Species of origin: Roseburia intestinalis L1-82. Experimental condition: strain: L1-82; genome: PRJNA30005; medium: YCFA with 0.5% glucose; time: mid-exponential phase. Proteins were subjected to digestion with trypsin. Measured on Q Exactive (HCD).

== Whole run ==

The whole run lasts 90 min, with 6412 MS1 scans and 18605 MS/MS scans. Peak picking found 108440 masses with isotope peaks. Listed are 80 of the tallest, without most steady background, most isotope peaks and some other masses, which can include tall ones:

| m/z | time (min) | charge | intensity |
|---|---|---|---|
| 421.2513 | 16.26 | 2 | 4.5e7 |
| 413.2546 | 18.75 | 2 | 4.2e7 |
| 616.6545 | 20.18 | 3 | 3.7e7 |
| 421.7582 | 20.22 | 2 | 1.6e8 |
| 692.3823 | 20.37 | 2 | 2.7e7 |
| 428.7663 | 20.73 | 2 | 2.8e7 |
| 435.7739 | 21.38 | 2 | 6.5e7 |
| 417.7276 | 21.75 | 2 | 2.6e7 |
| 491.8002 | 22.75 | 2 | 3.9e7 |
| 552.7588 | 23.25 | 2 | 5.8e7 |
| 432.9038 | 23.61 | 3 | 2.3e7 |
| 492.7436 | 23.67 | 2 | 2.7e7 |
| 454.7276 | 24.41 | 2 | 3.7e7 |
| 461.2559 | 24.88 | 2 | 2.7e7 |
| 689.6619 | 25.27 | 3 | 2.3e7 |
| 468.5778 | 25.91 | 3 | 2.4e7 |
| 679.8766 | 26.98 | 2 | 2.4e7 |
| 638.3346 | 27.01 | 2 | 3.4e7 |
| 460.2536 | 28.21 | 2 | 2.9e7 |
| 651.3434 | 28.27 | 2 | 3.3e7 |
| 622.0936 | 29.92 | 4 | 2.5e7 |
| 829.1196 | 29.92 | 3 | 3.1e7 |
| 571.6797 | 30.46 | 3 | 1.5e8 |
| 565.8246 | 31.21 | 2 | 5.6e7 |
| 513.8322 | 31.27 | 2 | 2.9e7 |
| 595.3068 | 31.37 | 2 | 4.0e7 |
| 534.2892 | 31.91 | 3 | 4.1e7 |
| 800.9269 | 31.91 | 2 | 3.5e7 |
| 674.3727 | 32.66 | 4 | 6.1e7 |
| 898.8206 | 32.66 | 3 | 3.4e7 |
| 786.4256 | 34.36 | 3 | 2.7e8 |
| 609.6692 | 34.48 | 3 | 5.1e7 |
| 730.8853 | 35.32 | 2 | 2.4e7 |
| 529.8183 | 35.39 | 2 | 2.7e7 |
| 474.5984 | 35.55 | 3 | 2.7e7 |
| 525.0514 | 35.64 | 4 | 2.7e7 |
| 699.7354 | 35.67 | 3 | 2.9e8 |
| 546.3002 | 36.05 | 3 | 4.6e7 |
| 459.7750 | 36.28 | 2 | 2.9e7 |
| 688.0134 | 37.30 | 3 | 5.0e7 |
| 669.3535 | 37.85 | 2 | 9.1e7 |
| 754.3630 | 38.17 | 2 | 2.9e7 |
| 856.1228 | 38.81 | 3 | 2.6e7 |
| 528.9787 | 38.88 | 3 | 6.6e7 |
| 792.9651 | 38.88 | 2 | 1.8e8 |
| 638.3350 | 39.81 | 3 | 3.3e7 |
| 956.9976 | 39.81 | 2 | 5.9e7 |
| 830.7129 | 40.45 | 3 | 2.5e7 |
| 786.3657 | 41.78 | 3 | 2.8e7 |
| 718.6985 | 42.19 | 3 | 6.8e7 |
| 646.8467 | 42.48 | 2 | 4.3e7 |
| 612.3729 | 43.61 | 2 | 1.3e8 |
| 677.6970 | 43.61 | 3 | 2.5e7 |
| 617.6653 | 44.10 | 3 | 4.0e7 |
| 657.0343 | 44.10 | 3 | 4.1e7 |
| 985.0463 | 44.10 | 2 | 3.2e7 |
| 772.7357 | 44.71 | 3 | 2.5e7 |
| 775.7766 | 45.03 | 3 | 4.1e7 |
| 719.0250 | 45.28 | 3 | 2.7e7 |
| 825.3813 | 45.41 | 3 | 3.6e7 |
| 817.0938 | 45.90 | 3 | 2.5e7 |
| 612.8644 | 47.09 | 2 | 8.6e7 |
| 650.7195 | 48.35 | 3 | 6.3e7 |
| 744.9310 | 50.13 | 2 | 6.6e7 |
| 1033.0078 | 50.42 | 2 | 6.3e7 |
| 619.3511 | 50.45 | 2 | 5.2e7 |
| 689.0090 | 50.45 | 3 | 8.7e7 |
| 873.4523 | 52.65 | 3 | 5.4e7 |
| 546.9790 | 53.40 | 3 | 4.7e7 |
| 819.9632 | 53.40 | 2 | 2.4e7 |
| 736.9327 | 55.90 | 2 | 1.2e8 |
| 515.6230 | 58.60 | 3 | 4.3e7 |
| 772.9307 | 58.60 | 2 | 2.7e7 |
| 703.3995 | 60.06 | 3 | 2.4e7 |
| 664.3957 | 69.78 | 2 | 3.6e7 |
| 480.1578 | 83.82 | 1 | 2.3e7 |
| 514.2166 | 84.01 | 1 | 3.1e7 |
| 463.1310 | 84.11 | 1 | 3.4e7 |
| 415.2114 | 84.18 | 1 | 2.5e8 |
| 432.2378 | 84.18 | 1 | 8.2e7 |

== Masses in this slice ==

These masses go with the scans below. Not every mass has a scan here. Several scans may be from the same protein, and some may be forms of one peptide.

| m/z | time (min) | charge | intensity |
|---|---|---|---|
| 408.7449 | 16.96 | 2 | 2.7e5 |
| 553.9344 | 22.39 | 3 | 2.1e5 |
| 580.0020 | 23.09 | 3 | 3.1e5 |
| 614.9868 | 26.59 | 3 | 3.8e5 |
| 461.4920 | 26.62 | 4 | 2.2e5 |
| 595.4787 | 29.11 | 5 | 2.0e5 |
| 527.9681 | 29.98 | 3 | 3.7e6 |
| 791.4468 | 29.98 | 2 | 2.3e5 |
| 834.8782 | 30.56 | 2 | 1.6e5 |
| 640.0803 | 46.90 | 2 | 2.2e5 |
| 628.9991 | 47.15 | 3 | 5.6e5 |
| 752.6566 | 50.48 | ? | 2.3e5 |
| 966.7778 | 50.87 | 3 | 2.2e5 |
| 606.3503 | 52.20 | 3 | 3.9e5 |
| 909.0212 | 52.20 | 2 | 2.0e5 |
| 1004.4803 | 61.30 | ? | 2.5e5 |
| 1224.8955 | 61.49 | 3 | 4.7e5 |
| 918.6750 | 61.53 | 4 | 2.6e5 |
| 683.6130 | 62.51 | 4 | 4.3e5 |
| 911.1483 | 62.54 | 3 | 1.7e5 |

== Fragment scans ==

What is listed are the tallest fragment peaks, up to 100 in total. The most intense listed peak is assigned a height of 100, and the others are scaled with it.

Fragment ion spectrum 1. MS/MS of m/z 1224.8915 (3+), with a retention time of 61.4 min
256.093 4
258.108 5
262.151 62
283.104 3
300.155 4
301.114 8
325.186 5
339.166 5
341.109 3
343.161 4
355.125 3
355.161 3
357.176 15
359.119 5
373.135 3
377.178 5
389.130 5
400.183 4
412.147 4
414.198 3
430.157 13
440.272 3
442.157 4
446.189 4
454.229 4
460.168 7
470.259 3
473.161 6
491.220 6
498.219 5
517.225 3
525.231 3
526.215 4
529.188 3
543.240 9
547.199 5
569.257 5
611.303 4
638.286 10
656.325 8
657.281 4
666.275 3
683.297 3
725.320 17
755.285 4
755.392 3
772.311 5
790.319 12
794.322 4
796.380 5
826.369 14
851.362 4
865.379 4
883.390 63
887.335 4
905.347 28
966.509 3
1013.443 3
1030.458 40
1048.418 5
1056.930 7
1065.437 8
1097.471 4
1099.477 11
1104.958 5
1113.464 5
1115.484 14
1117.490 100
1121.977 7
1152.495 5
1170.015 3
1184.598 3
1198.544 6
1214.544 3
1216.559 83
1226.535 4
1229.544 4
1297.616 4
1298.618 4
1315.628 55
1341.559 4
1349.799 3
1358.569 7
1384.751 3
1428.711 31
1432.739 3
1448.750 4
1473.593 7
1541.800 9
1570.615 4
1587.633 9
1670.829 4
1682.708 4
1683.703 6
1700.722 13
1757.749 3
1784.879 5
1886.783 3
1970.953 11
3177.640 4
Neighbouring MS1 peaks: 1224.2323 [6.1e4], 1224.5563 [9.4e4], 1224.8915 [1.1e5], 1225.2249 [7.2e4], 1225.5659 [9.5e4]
Interpreted peaks:
ion	m/z
y2 +SR	262.151
y3 +D	377.178
y4 +N	491.220
y5 +F	638.286
y6 +S	725.320
y7 +T	826.369
y8 +G	883.390
y9 +F	1030.458
y10 +S	1117.490
y11 +V	1216.559
y12 +V	1315.628
y13 +L	1428.711
y14 +L	1541.800
y15 +E	1670.829
y16 +N	1784.879
y18 +GE	1970.953
b4	389.130
b5 +A	460.168
b6 +S	547.199
b8 +KD	790.319
b9 +D	905.347
b11 +PL	1115.484
b13 +NE	1358.569
b14 +D	1473.593
b15 +N	1587.633
b15(2+)	794.322
b16 +I	1700.722
b17 +G	1757.749
b18 +E	1886.783
b20(2+) +NE	1065.437
b21(2+) +L	1121.977
y8-H2O	865.379
y10-H2O	1099.477
y11-H2O	1198.544
y12-H2O	1297.616
b3-H2O	256.093
b5-H2O	442.157
b6-H2O	529.188
b7-H2O	657.281
b8-H2O	772.311
b9-H2O	887.335
b11-H2O	1097.471
b15-NH3	1570.615
b16-H2O	1682.708
b16-NH3	1683.703
b20-NH3(2+)	1056.930
b21-NH3(2+)	1113.464
b22-NH3(2+)	1170.015
int GEN-H2O	283.104
int IGE	300.155
int GEN	301.114
int PLN	325.186
int LNE-H2O	339.166
int NED-H2O	341.109
int DNI	343.161
int ENE-H2O	355.125
int LNE	357.176
int NED	359.119
int ENE	373.135
int DNIG	400.183
int NIGE	414.198
int GENE	430.157
int SKDD	446.189
int PLNE	454.229
int NELL	470.259
int NEDN	473.161
int PLNED	569.257
int PLNEDN	683.297
y12-H2O+i	1298.618
Rank 1: DTGDASKDDPLNEDNIGENELLVVSFGTSFNDSR as its M+2 isotope
Estimated confidence: confident
Source protein: Cobalt chelatase (CbiK) (cbiK, C7GBL6)

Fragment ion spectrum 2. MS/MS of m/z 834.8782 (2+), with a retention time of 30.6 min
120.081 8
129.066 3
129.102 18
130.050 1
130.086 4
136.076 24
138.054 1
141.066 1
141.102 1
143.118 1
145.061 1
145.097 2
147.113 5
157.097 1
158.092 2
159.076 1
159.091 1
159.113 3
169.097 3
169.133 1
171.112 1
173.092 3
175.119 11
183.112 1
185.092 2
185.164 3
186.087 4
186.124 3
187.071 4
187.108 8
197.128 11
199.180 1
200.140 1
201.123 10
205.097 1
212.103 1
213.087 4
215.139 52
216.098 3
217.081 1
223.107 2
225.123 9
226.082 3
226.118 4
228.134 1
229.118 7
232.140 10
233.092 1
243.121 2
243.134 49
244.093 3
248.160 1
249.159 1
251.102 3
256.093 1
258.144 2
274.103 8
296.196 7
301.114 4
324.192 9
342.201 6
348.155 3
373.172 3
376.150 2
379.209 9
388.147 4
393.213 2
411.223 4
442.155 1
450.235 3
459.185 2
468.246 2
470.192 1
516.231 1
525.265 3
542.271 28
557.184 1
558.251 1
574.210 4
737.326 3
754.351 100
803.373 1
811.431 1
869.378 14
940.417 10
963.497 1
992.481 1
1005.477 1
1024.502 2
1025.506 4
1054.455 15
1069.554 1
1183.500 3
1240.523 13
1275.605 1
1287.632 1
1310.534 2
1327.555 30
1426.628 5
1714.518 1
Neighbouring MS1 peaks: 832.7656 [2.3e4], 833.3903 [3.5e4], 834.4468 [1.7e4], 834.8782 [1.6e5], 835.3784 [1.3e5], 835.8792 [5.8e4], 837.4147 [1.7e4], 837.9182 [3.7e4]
Interpreted peaks:
ion	m/z
y1 +R	175.119
y2 +G	232.140
y3 +F	379.209
y4 +Y	542.271
y6 +PD	754.351
y7 +D	869.378
y8 +A	940.417
y9 +N	1054.455
y10 +E	1183.500
y11 +G	1240.523
y12 +S	1327.555
y13 +V	1426.628
b2 +EL	243.134
b3 +V	342.201
y1-NH3	158.092
y6-NH3	737.326
y12-NH3	1310.534
b2-H2O	225.123
b3-H2O	324.192
b4-H2O	411.223
b5-H2O	468.246
a2	215.139
int SG	145.061
int GE-CO	159.076
int VS-CO	159.113
int VS-H2O	169.097
int DP-CO	185.092
int NA	186.087
int GE	187.071
int VS	187.108
int FG	205.097
int DP	213.087
int EN-CO	216.098
int EN-H2O	226.082
int EN	244.093
int SGE-H2O	256.093
int SGE	274.103
int GEN	301.114
int VSGE	373.172
int PDY	376.150
int SGEN	388.147
immonium F	120.081
immonium Y	136.076
Rank 1: ELVSGENADPDYFGR
Estimated confidence: confident
Source protein: Cobalt chelatase (CbiK) (cbiK, C7GBL6)

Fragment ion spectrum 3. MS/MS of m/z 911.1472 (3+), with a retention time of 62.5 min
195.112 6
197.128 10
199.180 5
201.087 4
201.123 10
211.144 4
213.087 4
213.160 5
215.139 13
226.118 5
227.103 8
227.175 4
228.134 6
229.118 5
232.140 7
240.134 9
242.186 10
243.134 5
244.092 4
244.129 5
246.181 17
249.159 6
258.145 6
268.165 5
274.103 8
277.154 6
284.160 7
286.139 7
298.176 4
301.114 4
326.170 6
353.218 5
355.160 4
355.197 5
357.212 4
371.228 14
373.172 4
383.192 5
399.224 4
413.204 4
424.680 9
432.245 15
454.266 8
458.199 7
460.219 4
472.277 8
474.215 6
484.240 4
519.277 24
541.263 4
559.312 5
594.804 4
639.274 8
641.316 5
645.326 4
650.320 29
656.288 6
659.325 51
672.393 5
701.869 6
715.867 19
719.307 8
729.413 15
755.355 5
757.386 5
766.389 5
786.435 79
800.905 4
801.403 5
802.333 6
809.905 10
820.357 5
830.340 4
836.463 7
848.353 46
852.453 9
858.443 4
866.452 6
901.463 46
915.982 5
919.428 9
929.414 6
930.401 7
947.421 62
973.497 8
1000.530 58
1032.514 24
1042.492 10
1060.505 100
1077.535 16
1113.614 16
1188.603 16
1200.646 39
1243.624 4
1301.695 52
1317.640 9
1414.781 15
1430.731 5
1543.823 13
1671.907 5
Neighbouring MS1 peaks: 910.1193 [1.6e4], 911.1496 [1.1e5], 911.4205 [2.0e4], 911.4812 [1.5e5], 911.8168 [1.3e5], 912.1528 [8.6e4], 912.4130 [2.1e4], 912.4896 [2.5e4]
Interpreted peaks:
ion	m/z
y2 +VK	246.181
y4 +GE	432.245
y5 +S	519.277
y7 +PI	729.413
y8 +G	786.435
y9 +D	901.463
y10 +V	1000.530
y11 +I	1113.614
y12 +S	1200.646
y13 +T	1301.695
y14 +I	1414.781
y15 +E	1543.823
y16 +K	1671.907
y16(2+)	836.463
b4	458.199
b6 +FN	719.307
b7 +E	848.353
b7(2+)	424.680
b8 +V	947.421
b8(2+)	474.215
b9 +I	1060.505
b10 +K	1188.603
b10(2+)	594.804
b11 +E	1317.640
b11(2+)	659.325
b12 +I	1430.731
b12(2+)	715.867
b13(2+) +T	766.389
b14(2+) +S	809.905
b15(2+) +I	866.452
b16(2+) +V	915.982
b17(2+) +D	973.497
b23(2+)	1243.624
y3-H2O	357.212
b7-H2O	830.340
b8-H2O	929.414
b8-NH3	930.401
b9-H2O	1042.492
b11-H2O(2+)	650.320
b13-H2O(2+)	757.386
b14-H2O(2+)	800.905
a7	820.357
a8	919.428
a9	1032.514
int IT-H2O	197.128
int SI	201.123
int PI	211.144
int VI	213.160
int IT	215.139
int EV	229.118
int KE-H2O	240.134
int IK	242.186
int EI	243.134
int NE	244.092
int KE	258.145
int GPI	268.165
int SGE	274.103
int GEV	286.139
int PIS	298.176
int IKE-H2O	353.218
int GPIS	355.197
int IKE	371.228
int SGEV	373.172
int DGPI	383.192
int KEIT	472.277
int PISGE	484.240
b14-H2O(2+)+i	801.403
Rank 1: EGRDFNEVIKEITSIVDGPISGEVK
Estimated confidence: confident
Source protein: Probable transaldolase (fsa, C7GDM0)

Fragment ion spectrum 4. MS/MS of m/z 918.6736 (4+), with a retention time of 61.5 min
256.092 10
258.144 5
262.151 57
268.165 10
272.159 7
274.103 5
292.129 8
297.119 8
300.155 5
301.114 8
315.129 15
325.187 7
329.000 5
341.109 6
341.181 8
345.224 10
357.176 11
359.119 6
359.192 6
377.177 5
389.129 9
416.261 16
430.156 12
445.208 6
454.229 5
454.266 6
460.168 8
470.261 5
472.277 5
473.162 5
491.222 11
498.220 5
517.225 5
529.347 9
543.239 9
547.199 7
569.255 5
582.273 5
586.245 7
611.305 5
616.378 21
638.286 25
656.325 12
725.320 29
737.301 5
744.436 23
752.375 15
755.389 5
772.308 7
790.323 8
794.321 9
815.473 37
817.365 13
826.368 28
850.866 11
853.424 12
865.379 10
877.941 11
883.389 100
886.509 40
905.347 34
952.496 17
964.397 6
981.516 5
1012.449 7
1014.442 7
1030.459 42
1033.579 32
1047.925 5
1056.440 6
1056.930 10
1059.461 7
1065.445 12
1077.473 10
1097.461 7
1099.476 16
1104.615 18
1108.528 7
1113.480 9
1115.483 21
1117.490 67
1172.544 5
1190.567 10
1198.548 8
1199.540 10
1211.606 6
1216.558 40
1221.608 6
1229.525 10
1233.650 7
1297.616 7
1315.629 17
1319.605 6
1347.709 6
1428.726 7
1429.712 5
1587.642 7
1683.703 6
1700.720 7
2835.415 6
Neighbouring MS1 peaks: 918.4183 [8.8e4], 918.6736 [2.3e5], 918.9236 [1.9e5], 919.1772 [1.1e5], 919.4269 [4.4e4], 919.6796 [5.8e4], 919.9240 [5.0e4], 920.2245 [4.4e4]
Interpreted peaks:
ion	m/z
y2 +SR	262.151
y3 +D	377.177
y4 +N	491.222
y5 +F	638.286
y6 +S	725.320
y7 +T	826.368
y8 +G	883.389
y9 +F	1030.459
y10 +S	1117.490
y11 +V	1216.558
y12 +V	1315.629
b3 +DTG	274.103
b4 +D	389.129
b5 +A	460.168
b6 +S	547.199
b8 +KD	790.323
b9 +D	905.347
b11 +PL	1115.483
b12 +N	1229.525
b14(2+) +ED	737.301
b15 +N	1587.642
b15(2+)	794.321
b16 +I	1700.720
b16(2+)	850.866
b20(2+)	1065.445
y8-H2O	865.379
y9-H2O	1012.449
y10-H2O	1099.476
y11-H2O	1198.548
y11-NH3	1199.540
y12-H2O	1297.616
b3-H2O	256.092
b8-H2O	772.308
b16-NH3	1683.703
b20-H2O(2+)	1056.440
b20-NH3(2+)	1056.930
int SFG	292.129
int IGE	300.155
int GEN	301.114
int PLN	325.187
int NED-H2O	341.109
int LNE	357.176
int NED	359.119
int GENE	430.156
int PLNE	454.229
int NELL	470.261
int NEDN	473.162
int PLNED	569.255
Rank 1: DTGDASKDDPLNEDNIGENELLVVSFGTSFNDSR as its M+1 isotope
Estimated confidence: fairly confident
Source protein: Cobalt chelatase (CbiK) (cbiK, C7GBL6)

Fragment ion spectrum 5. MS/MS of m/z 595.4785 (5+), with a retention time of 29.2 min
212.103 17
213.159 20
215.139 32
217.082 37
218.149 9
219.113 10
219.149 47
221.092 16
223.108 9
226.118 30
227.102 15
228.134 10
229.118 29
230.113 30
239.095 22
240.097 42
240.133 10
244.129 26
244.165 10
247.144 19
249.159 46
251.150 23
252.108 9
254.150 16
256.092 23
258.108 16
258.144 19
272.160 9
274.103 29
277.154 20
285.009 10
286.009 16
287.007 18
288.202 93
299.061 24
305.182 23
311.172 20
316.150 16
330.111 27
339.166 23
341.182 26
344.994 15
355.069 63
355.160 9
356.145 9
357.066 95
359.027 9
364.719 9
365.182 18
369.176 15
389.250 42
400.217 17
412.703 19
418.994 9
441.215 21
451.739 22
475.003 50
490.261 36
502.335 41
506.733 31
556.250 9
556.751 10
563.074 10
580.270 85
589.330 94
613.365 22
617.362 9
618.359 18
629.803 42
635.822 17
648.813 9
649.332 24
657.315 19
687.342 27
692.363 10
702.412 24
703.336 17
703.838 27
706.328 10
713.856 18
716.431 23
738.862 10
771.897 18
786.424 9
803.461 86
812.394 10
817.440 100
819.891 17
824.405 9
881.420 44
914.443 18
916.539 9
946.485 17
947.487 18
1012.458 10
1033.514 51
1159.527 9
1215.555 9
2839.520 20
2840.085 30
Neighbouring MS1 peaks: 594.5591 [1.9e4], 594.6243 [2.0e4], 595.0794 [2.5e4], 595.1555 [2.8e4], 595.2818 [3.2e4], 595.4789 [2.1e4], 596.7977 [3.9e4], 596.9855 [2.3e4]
Interpreted peaks:
ion	m/z
y2 +AK	218.149
y3 +S	305.182
y7	687.342
y8 +H	824.405
y8(2+)	412.703
y9 +G	881.420
y9(2+)	441.215
y10 +M	1012.458
y10(2+)	506.733
y11 +F	1159.527
y11(2+)	580.270
y12(2+) +V	629.803
y13(2+) +F	703.336
y14(2+) +A	738.862
b3 +TAG	230.113
b3-H2O	212.103
y13(2+)+i	703.838
Rank 1: TAGYDSLDAAKEDGTAFVFMGHGTSHSAK as its M+2 isotope
Estimated confidence: fairly confident
Source protein: Cobalt chelatase (CbiK) (cbiK, C7GBL6)

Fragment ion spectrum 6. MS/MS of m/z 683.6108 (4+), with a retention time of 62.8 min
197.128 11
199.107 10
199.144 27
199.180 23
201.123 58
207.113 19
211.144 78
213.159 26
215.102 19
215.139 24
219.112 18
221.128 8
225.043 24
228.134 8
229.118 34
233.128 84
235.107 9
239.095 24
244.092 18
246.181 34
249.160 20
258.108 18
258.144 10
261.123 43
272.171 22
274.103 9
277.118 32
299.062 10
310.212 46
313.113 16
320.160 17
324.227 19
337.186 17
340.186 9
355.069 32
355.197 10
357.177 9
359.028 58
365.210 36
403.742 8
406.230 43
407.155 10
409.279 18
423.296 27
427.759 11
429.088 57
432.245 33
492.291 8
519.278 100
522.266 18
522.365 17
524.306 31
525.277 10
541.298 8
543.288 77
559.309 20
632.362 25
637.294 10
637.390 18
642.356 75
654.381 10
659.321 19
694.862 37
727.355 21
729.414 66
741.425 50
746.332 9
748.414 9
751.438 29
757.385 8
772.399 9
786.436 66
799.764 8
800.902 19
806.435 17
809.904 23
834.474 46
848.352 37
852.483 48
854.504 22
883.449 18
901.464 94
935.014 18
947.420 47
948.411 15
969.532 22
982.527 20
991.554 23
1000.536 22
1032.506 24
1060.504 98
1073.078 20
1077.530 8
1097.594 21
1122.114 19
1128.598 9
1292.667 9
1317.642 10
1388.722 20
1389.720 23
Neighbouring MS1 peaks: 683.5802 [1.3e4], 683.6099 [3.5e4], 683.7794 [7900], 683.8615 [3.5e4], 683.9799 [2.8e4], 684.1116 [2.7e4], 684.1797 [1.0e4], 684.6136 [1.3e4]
The same neutral mass as scan 3, at another charge and at about the same time. The peaks in common include that scan's b14(2+), y2, y4, y5, y7, y8, y9 and y10.
Interpreted peaks:
ion	m/z
y2 +VK	246.181
y4 +GE	432.245
y5 +S	519.278
y6 +I	632.362
y7 +P	729.414
y7(2+)	365.210
y8 +G	786.436
y9 +D	901.464
y10 +V	1000.536
b7	848.352
b8 +V	947.420
b9 +I	1060.504
b11 +KE	1317.642
b11(2+)	659.321
b14(2+) +ITS	809.904
y9-H2O	883.449
y10-H2O	982.527
y21-H2O(2+)	1128.598
b13-H2O(2+)	757.385
b14-H2O(2+)	800.902
a9	1032.506
int ISG	258.144
int SGE	274.103
int GPIS	355.197
Rank 1: EGRDFNEVIKEITSIVDGPISGEVK
Estimated confidence: confident
Source protein: Probable transaldolase (fsa, C7GDM0)

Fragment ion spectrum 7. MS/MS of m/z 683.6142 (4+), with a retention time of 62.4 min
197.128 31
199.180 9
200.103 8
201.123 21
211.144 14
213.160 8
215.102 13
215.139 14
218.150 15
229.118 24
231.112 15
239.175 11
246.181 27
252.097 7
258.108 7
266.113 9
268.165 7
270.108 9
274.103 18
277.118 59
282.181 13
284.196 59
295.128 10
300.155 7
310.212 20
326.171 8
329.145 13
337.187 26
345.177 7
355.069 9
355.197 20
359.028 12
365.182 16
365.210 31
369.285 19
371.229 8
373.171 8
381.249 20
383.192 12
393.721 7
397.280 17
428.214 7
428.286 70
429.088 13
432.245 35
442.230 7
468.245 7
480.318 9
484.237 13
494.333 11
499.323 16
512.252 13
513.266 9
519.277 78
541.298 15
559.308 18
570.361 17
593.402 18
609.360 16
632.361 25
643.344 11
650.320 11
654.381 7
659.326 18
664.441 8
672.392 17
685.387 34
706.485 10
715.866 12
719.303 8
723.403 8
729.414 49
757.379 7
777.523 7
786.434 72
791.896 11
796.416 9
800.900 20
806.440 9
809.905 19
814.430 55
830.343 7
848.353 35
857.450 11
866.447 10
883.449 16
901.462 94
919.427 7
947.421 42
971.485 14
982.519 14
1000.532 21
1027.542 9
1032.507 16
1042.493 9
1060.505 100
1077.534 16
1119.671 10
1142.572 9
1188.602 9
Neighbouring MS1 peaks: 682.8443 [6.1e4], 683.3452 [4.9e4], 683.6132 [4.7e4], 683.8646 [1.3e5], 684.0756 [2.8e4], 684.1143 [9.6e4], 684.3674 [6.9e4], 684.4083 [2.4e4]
Same neutral mass as scan 3, in a different charge state and at about the same time. The peaks in common include that scan's b15(2+), y2, y4, y5, y7, y8, y9 and y10.
Interpreted peaks:
ion	m/z
y2 +VK	246.181
y4 +GE	432.245
y5 +S	519.277
y6 +I	632.361
y7 +P	729.414
y7(2+)	365.210
y8 +G	786.434
y8(2+)	393.721
y9 +D	901.462
y10 +V	1000.532
b7	848.353
b8 +V	947.421
b9 +I	1060.505
b10 +K	1188.602
b11(2+) +E	659.326
b12(2+) +I	715.866
b14(2+) +TS	809.905
b15(2+) +I	866.447
y9-H2O	883.449
y9-H2O(2+)	442.230
y10-H2O	982.519
b7-H2O	830.343
b9-H2O	1042.493
b11-H2O(2+)	650.320
b13-H2O(2+)	757.379
b14-H2O(2+)	800.900
b15-H2O(2+)	857.450
a8	919.427
a9	1032.507
int IT-H2O	197.128
int SI	201.123
int PI	211.144
int VI	213.160
int VD	215.102
int IT	215.139
int EV	229.118
int GPI	268.165
int DGP	270.108
int SGE	274.103
int GPIS	355.197
int IKE	371.229
int SGEV	373.171
int DGPI	383.192
int PISGE	484.237
Rank 1: EGRDFNEVIKEITSIVDGPISGEVK
Estimated confidence: confident
Source protein: Probable transaldolase (fsa, C7GDM0)

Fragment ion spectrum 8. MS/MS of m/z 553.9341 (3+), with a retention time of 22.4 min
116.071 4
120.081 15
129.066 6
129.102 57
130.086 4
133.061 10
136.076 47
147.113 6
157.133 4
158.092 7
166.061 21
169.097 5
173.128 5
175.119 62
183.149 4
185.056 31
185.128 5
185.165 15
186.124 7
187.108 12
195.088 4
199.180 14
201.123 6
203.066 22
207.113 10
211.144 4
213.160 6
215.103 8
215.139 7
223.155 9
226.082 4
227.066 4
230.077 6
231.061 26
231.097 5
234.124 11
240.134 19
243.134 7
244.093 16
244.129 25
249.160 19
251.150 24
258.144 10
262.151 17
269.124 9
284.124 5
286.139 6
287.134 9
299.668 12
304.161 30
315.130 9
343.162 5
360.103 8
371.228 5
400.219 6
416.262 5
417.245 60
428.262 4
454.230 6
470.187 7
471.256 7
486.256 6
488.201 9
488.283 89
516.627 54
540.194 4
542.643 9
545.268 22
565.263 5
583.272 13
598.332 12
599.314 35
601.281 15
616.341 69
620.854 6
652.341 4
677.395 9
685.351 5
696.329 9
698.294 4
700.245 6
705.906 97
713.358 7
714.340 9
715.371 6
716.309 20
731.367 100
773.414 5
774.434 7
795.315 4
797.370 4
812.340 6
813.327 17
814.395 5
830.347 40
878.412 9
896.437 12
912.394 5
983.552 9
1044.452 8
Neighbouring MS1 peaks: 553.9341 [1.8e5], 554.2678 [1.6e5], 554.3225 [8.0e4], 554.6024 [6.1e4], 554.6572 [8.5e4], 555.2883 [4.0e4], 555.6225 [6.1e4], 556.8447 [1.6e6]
Interpreted peaks:
ion	m/z
y1 +R	175.119
y2 +E	304.161
y3 +L	417.245
y4 +A	488.283
y5 +Q	616.341
y6 +D	731.367
y12(2+)	715.371
b2 +DD	231.061
b3 +E	360.103
b4 +K	488.201
b5 +I	601.281
b6 +D	716.309
b7 +N	830.347
b9 +VD	1044.452
y1-NH3	158.092
y2-NH3	287.134
y3-NH3	400.219
y4-NH3	471.256
y5-H2O	598.332
y5-NH3	599.314
y5-H2O(2+)	299.668
y6-H2O	713.358
y6-NH3	714.340
b4-H2O	470.187
b5-H2O	583.272
b6-H2O	698.294
b7-H2O	812.340
b7-NH3	813.327
b8-NH3	912.394
a2	203.066
int AL-CO	157.133
int AL	185.128
int VD-CO	187.108
int VD	215.103
int LE-CO	215.139
int DN	230.077
int EK-H2O	240.134
int LE	243.134
int DQ	244.093
int EK	258.144
int DQA	315.130
int IDN	343.162
int EKI	371.228
int DEKI	486.256
Rank 1: DDEKIDNVDQALER
Estimated confidence: confident
Source protein: Cobalt chelatase (CbiK) (cbiK, C7GBL6)

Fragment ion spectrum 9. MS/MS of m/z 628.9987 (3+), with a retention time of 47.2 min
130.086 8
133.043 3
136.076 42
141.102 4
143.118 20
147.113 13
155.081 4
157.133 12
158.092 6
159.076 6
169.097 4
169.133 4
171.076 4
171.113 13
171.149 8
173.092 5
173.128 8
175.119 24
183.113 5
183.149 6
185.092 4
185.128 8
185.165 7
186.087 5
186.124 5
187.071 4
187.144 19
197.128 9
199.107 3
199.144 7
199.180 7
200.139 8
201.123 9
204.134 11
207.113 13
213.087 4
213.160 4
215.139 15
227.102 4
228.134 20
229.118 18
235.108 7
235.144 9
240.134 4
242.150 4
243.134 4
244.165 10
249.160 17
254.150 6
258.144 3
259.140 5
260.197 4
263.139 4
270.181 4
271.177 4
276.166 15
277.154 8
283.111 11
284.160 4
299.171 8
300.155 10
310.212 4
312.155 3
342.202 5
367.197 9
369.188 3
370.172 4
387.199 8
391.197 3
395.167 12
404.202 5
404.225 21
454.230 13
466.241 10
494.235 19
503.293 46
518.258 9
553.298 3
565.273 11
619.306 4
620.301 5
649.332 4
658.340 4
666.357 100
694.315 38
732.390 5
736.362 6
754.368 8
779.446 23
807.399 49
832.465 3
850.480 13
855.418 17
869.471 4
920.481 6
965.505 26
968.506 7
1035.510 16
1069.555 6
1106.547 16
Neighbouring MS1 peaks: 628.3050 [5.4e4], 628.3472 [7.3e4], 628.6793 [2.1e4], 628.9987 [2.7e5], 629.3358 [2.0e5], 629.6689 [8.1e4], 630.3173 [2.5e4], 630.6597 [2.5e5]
Interpreted peaks:
ion	m/z
y1 +R	175.119
y2 +T	276.166
y3 +Q	404.225
y4 +V	503.293
y5 +Y	666.357
y6 +I	779.446
y7 +A	850.480
y8 +D	965.505
b4	395.167
b5 +V	494.235
b6 +A	565.273
b7 +E	694.315
b8 +L	807.399
b8(2+)	404.202
b9 +I	920.481
b10 +D	1035.510
b10(2+)	518.258
b11 +A	1106.547
y1-NH3	158.092
y2-NH3	259.140
y3-NH3	387.199
y5-NH3	649.332
y7-H2O	832.465
a5	466.241
int VA-CO	143.118
int AI-CO	157.133
int AD-CO	159.076
int VA	171.113
int AI	185.128
int AD	187.071
int VQ-CO	200.139
int ID-CO	201.123
int EL-CO	215.139
int VQ	228.134
int ID	229.118
int YV-CO	235.144
int EL	243.134
int IY-CO	249.160
int YV	263.139
int IY	277.154
int VAE	300.155
int LID	342.202
int YVQ	391.197
immonium Y	136.076
Rank 1: AADHVAELIDAIYVQTR
Estimated confidence: confident
Source protein: Cobalt chelatase (CbiK) (cbiK, C7GBL6)

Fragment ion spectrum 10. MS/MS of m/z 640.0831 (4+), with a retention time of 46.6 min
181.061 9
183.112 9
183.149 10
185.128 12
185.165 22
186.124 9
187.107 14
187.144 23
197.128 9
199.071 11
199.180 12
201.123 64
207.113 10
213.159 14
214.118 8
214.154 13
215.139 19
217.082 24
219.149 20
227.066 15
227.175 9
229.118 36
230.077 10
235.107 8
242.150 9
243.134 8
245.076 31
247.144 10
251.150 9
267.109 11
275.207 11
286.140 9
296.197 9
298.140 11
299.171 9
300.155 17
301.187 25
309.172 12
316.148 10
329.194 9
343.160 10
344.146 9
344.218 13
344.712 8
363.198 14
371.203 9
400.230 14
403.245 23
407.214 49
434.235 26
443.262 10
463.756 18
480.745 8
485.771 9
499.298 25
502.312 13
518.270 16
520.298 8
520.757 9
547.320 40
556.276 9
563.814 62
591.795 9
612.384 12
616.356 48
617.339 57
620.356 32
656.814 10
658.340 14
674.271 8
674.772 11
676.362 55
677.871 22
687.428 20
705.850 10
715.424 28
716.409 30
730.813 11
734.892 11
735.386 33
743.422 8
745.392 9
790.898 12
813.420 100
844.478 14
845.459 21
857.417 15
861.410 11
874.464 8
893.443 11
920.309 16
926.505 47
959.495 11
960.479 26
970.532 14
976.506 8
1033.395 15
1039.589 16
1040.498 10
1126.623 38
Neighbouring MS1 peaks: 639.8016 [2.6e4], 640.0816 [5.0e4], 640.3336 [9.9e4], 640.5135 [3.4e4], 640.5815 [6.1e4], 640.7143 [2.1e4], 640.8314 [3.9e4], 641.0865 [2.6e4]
Interpreted peaks: -
Rank 1: not identified
A peptide near this m/z would explain some peaks: DGKYPVLNSAMMLVAPGR, charge 3, m/z 640.34; its peaks: y3 329.194, y4 400.230, y5 499.298, y6 612.384, y7 743.422, y8 874.464

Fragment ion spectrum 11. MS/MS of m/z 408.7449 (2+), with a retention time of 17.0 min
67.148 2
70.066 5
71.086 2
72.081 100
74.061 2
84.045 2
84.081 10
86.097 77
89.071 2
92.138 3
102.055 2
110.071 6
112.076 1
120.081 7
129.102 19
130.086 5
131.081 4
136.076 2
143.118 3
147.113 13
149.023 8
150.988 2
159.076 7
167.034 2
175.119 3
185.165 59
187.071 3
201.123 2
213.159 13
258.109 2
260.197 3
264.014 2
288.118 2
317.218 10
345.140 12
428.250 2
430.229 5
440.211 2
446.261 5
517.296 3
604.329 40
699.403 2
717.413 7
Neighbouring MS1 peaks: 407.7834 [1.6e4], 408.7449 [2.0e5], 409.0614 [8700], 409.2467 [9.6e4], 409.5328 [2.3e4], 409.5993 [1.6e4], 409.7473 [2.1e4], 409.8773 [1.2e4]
Interpreted peaks:
ion	m/z
y1 +K	147.113
y2 +I	260.197
y3 +G	317.218
y4 +E	446.261
y5 +A	517.296
y6 +S	604.329
y7 +L	717.413
b2 +VL	213.159
y1-H2O	129.102
y1-NH3	130.086
y4-H2O	428.250
y7-H2O	699.403
a2	185.165
int SA-CO	131.081
int SA	159.076
int EG	187.071
int LS	201.123
int AEG	258.109
int SAE	288.118
int SAEG	345.140
immonium V	72.081
immonium E-H2O	84.045
immonium K-NH3	84.081
immonium L/I	86.097
immonium E	102.055
Rank 1: VLSAEGIK
Estimated confidence: confident
Source protein: Probable transaldolase (fsa, C7GDM0)

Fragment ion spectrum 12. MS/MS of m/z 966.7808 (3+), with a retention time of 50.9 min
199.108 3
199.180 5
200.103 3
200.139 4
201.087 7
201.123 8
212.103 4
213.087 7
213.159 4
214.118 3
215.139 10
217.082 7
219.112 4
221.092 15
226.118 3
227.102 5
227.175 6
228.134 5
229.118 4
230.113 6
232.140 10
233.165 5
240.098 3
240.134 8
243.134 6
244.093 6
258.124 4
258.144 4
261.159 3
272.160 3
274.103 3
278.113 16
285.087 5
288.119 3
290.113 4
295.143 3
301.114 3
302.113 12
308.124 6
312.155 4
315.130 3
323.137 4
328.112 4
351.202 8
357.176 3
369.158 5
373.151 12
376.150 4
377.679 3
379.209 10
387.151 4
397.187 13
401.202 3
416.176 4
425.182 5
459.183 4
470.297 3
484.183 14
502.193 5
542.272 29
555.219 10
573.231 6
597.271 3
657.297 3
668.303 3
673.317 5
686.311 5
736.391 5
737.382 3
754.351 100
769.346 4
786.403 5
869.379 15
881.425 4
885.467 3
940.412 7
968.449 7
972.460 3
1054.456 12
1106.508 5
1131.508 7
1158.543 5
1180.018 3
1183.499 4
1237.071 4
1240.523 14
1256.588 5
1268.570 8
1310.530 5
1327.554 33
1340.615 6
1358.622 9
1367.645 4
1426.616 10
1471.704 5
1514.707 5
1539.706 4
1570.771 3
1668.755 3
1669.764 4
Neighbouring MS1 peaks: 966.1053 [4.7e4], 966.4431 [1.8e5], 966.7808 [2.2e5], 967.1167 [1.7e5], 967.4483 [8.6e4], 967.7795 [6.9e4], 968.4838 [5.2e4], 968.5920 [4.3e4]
Interpreted peaks:
ion	m/z
y2 +GR	232.140
y3 +F	379.209
y4 +Y	542.272
y5 +D	657.297
y6 +P	754.351
y6(2+)	377.679
y7 +D	869.379
y8 +A	940.412
y9 +N	1054.456
y10 +E	1183.499
y11 +G	1240.523
y12 +S	1327.554
y13 +V	1426.616
y14 +L	1539.706
y15 +E	1668.755
y20(2+)	1106.508
b2 +EA	201.087
b4 +WD	502.193
b5 +A	573.231
b6 +L	686.311
b12	1358.622
b13 +L	1471.704
b14 +V	1570.771
y12-NH3	1310.530
b3-H2O	369.158
b4-H2O	484.183
b5-H2O	555.219
b6-H2O	668.303
b7-H2O	769.346
b12-H2O	1340.615
int AQ	200.103
int DP	213.087
int LV	213.159
int LT	215.139
int TD	217.082
int KE-H2O	240.134
int EL	243.134
int EN	244.093
int AW	258.124
int KE	258.144
int SGE	274.103
int TDA	288.119
int GEN	301.114
int WD	302.113
int DAQ	315.130
int DPD	328.112
int AWD	373.151
int PDY	376.150
int DALT	401.202
int TDAQ	416.176
int KELV	470.297
y15+i	1669.764
Rank 1: EAWDALTDAQKELVSGENADPDYFGR as its M+1 isotope
Estimated confidence: confident
Source protein: Cobalt chelatase (CbiK) (cbiK, C7GBL6)

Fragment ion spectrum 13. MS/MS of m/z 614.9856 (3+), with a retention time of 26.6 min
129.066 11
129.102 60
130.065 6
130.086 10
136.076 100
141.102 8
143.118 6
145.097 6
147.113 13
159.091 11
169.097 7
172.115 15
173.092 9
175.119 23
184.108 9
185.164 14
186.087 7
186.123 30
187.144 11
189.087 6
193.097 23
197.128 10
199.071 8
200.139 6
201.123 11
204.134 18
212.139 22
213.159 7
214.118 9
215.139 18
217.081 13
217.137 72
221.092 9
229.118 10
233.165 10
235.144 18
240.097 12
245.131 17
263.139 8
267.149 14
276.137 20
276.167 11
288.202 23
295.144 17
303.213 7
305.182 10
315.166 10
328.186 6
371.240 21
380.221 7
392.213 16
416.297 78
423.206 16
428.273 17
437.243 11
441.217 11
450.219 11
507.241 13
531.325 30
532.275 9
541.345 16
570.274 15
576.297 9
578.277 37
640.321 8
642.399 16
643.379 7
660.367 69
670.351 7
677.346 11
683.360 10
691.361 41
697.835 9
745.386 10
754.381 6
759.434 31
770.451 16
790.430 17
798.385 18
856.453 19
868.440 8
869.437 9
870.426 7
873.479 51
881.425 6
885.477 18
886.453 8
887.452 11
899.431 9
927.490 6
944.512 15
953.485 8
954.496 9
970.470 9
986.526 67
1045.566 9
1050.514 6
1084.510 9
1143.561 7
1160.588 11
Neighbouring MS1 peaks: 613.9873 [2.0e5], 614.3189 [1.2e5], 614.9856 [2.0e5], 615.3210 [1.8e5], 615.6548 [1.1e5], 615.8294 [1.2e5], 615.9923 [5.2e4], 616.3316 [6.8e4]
Interpreted peaks:
ion	m/z
y1 +K	147.113
y2 +R	303.213
y3 +I	416.297
y4 +D	531.325
y5 +E	660.367
y6 +V	759.434
y6(2+)	380.221
y7 +N	873.479
y7(2+)	437.243
y8 +A	944.512
y9 +T	1045.566
y10 +D	1160.588
b2 +M[+15.9949]K	276.137
b3 +F	423.206
b4 +F	570.274
b5 +I	683.360
b6 +D	798.385
b7 +T	899.431
b7(2+)	450.219
b8 +A	970.470
b9 +N	1084.510
y1-H2O	129.102
y1-NH3	130.086
y3-NH3(2+)	200.139
y7-NH3	856.453
y8-NH3	927.490
y10-NH3	1143.561
b2-CH4SO	212.139
b7-H2O	881.425
b7-H2O(2+)	441.217
Rank 1: M[+15.9949]KFFIDTANVEDIRK
Estimated confidence: confident
Source protein: Probable transaldolase (fsa, C7GDM0)

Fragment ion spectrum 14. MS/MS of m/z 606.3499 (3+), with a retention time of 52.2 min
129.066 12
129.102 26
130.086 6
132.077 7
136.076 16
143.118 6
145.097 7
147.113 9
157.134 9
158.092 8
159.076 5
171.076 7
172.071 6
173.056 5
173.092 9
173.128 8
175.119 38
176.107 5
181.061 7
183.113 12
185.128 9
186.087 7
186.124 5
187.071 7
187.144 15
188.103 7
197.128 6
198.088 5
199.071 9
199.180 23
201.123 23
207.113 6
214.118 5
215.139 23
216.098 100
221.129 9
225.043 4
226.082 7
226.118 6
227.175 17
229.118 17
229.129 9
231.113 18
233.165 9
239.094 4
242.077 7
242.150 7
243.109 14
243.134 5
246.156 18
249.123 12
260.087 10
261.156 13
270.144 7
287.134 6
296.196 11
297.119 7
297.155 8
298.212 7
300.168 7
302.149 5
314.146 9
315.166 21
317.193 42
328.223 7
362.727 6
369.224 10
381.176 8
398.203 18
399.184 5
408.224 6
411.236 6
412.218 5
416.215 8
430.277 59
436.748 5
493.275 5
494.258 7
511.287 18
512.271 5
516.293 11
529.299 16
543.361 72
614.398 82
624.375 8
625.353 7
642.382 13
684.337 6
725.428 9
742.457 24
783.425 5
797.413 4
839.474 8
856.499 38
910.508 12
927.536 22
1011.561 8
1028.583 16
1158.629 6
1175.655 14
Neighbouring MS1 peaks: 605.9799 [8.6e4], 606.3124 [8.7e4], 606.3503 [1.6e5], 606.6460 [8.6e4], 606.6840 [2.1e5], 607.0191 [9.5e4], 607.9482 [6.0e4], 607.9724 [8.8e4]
Interpreted peaks:
ion	m/z
y1 +R	175.119
y2 +A	246.156
y3 +A	317.193
y4 +L	430.277
y5 +L	543.361
y6 +A	614.398
y7 +Q	742.457
y8 +N	856.499
y9 +A	927.536
y10 +T	1028.583
y11 +F	1175.655
b2 +TN	216.098
b3 +V	315.166
b4 +T	416.215
b5 +L	529.299
b6 +I	642.382
y1-NH3	158.092
y2-NH3	229.129
y3-NH3	300.168
y7-NH3	725.428
y8-NH3	839.474
y9-NH3	910.508
y10-NH3	1011.561
y11-NH3	1158.629
b2-H2O	198.088
b2-NH3	199.071
b3-H2O	297.155
b4-H2O	398.203
b4-NH3	399.184
b5-H2O	511.287
b5-NH3	512.271
b6-H2O	624.375
b6-NH3	625.353
a2	188.103
int TA-CO	145.097
int AL-CO	157.134
int TA	173.092
int VT-CO	173.128
int VT-H2O	183.113
int AL	185.128
int AN	186.087
int NV-CO	186.124
int TL-CO	187.144
int TL-H2O	197.128
int LI-CO	199.180
int VT	201.123
int NV	214.118
int TL	215.139
int FT-CO	221.129
int LI	227.175
int FT-H2O	231.113
int NQ	243.109
int FT	249.123
int TAN	287.134
int ALL	298.212
int ANQ	314.146
int TLI	328.223
Rank 1: TNVTLIFTANQALLAAR
Estimated confidence: confident
Source protein: Probable transaldolase (fsa, C7GDM0)

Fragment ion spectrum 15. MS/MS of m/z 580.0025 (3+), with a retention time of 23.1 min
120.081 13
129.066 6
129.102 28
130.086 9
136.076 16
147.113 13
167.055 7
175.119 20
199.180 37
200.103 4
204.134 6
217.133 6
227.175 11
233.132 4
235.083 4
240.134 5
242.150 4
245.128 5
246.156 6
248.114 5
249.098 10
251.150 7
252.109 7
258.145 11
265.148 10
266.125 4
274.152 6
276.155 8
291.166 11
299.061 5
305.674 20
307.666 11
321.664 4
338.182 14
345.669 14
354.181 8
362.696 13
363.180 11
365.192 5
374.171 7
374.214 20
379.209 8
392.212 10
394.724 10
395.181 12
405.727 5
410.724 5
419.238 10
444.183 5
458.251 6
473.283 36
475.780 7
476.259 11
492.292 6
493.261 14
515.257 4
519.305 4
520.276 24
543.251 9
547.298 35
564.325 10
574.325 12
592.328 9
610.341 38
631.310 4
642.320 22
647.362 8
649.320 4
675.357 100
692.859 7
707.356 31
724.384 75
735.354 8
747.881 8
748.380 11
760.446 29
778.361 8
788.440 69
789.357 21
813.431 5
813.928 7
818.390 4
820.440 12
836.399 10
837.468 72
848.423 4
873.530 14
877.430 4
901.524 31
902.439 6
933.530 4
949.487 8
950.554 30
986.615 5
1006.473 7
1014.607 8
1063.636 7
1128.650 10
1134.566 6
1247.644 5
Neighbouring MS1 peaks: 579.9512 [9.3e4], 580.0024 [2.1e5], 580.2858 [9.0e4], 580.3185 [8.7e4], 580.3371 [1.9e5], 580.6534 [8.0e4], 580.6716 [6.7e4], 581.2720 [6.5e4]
Interpreted peaks:
ion	m/z
y1 +R	175.119
y2 +A	246.156
y3 +Q	374.214
y4 +V	473.283
y5 +H	610.341
y5(2+)	305.674
y6 +N	724.384
y6(2+)	362.696
y7 +I	837.468
y7(2+)	419.238
y8 +I	950.554
y8(2+)	475.780
y9 +I	1063.636
b4	476.259
b5 +A	547.298
b5(2+)	274.152
b6 +Q	675.357
b6(2+)	338.182
b7 +I	788.440
b7(2+)	394.724
b8 +I	901.524
b9 +I	1014.607
b10 +N	1128.650
y6-NH3	707.356
y6-NH3(2+)	354.181
y7-NH3	820.440
y7-NH3(2+)	410.724
y8-NH3	933.530
b4-H2O	458.251
b5-H2O(2+)	265.148
a5	519.305
a6	647.362
a7	760.446
a8	873.530
a9	986.615
prec-NH3(3+)	574.325
int II-CO	199.180
int AQ	200.103
int II	227.175
int QI	242.150
int NH	252.109
int INH	365.192
immonium F	120.081
Rank 1: RAFTAQIIINHVQAR
Estimated confidence: confident
Source protein: Cobalt chelatase (CbiK) (cbiK, C7GBL6)
Probably mixed in: DGDRVVM[+15.9949]IEDVTTSGK, charge 3, m/z 579.95; its peaks: y1 147.113, y2 204.134, y3 291.166, y4 392.212, b4 444.183, y5 493.261, b5 543.251, y6 592.328, b6 642.320, b7 789.357, y8 836.399, b8 902.439, y9 949.487

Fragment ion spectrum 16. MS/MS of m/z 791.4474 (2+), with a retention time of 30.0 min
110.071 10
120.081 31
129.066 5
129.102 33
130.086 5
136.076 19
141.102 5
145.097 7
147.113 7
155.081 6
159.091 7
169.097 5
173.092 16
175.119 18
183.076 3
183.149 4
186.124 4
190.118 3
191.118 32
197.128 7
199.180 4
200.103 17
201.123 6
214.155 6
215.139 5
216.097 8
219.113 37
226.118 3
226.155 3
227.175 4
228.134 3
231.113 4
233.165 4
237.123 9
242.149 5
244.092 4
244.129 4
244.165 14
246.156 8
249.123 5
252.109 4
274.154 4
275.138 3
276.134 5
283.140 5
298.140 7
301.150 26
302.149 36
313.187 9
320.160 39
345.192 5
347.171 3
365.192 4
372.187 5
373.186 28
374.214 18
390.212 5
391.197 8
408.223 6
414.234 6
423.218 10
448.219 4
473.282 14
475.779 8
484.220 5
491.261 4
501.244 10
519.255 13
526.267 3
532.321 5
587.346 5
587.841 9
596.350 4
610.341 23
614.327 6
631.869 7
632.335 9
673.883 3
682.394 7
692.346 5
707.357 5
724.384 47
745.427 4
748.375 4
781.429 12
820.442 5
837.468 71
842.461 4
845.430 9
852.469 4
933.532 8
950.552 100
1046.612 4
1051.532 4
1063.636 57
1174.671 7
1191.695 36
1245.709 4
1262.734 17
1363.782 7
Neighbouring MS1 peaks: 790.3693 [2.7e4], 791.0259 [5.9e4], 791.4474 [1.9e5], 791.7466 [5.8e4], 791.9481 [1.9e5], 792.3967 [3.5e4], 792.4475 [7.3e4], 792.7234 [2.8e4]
Against scan 15, the neutral mass is about 156.11 Da lighter. The peaks in common include scan 15's y3, y4, y5, y6, y7, y8, y8(2+) and y9. Shifted by that mass: that scan's b4 to 320.160 (b3 here), b5 to 391.197 (b4 here), b6 to 519.255 (b5 here), b7 to 632.335 (b6 here), b8 to 745.427 (b7 here).
Interpreted peaks:
ion	m/z
y1 +R	175.119
y2 +A	246.156
y3 +Q	374.214
y4 +V	473.282
y5 +H	610.341
y6 +N	724.384
y7 +I	837.468
y8 +I	950.552
y8(2+)	475.779
y9 +I	1063.636
y9(2+)	532.321
y10 +Q	1191.695
y10(2+)	596.350
y11 +A	1262.734
y11(2+)	631.869
y12 +T	1363.782
y12(2+)	682.394
b2 +AF	219.113
b3 +T	320.160
b4 +A	391.197
b5 +Q	519.255
b6 +I	632.335
b7 +I	745.427
y6-NH3	707.357
y7-NH3	820.442
y8-NH3	933.532
y9-NH3	1046.612
y10-NH3	1174.671
y10-NH3(2+)	587.841
y11-NH3	1245.709
y12-NH3(2+)	673.883
b3-H2O	302.149
b4-H2O	373.186
b5-H2O	501.244
b6-H2O	614.327
a2	191.118
a5	491.261
int TA-CO	145.097
int TA-H2O	155.081
int TA	173.092
int II-CO	199.180
int AQ	200.103
int QI-CO	214.155
int II	227.175
int IN	228.134
int FT-H2O	231.113
int QI	242.149
int FT	249.123
int NH	252.109
int TAQ-H2O	283.140
int TAQ	301.150
int AQI	313.187
int INH	365.192
int TAQI	414.234
int FTAQ	448.219
immonium H	110.071
immonium F	120.081
Rank 1: AFTAQIIINHVQAR
Estimated confidence: confident
Source protein: Cobalt chelatase (CbiK) (cbiK, C7GBL6)

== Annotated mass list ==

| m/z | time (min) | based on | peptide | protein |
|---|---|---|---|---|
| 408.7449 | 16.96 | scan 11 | VLSAEGIK | fsa |
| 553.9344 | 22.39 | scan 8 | DDEKIDNVDQALER | cbiK |
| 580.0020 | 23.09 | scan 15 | RAFTAQIIINHVQAR | cbiK |
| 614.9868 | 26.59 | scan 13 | M[+15.9949]KFFIDTANVEDIRK | fsa |
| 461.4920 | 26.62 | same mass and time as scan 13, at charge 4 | M[+15.9949]KFFIDTANVEDIRK | fsa |
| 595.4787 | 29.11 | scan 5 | TAGYDSLDAAKEDGTAFVFMGHGTSHSAK as its M+2 isotope | cbiK |
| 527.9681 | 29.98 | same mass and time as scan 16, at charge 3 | AFTAQIIINHVQAR | cbiK |
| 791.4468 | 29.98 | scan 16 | AFTAQIIINHVQAR | cbiK |
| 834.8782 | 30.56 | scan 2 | ELVSGENADPDYFGR | cbiK |
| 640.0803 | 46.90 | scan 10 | unlabelled | - |
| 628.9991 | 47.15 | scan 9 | AADHVAELIDAIYVQTR | cbiK |
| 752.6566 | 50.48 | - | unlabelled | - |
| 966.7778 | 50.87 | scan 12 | EAWDALTDAQKELVSGENADPDYFGR as its M+1 isotope | cbiK |
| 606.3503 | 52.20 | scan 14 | TNVTLIFTANQALLAAR | fsa |
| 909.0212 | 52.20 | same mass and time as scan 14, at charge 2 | TNVTLIFTANQALLAAR | fsa |
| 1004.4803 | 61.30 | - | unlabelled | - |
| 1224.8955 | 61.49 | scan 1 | DTGDASKDDPLNEDNIGENELLVVSFGTSFNDSR as its M+2 isotope | cbiK |
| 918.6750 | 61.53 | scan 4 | DTGDASKDDPLNEDNIGENELLVVSFGTSFNDSR as its M+1 isotope | cbiK |
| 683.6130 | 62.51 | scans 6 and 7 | EGRDFNEVIKEITSIVDGPISGEVK | fsa |
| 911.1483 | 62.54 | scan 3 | EGRDFNEVIKEITSIVDGPISGEVK | fsa |

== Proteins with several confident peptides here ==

- Scans 1, 2, 4, 5, 8, 9, 12, 15 and 16: 8 peptides of Cobalt chelatase (CbiK) (cbiK, C7GBL6). These scans cover residues 71-87, 100-159, 181-209 and 283-311 of its 562 residues.
- Scans 3, 6, 7, 11, 13 and 14: 4 peptides of Probable transaldolase (fsa, C7GDM0). These scans cover residues 1-15, 35-59 and 98-122 of its 217 residues.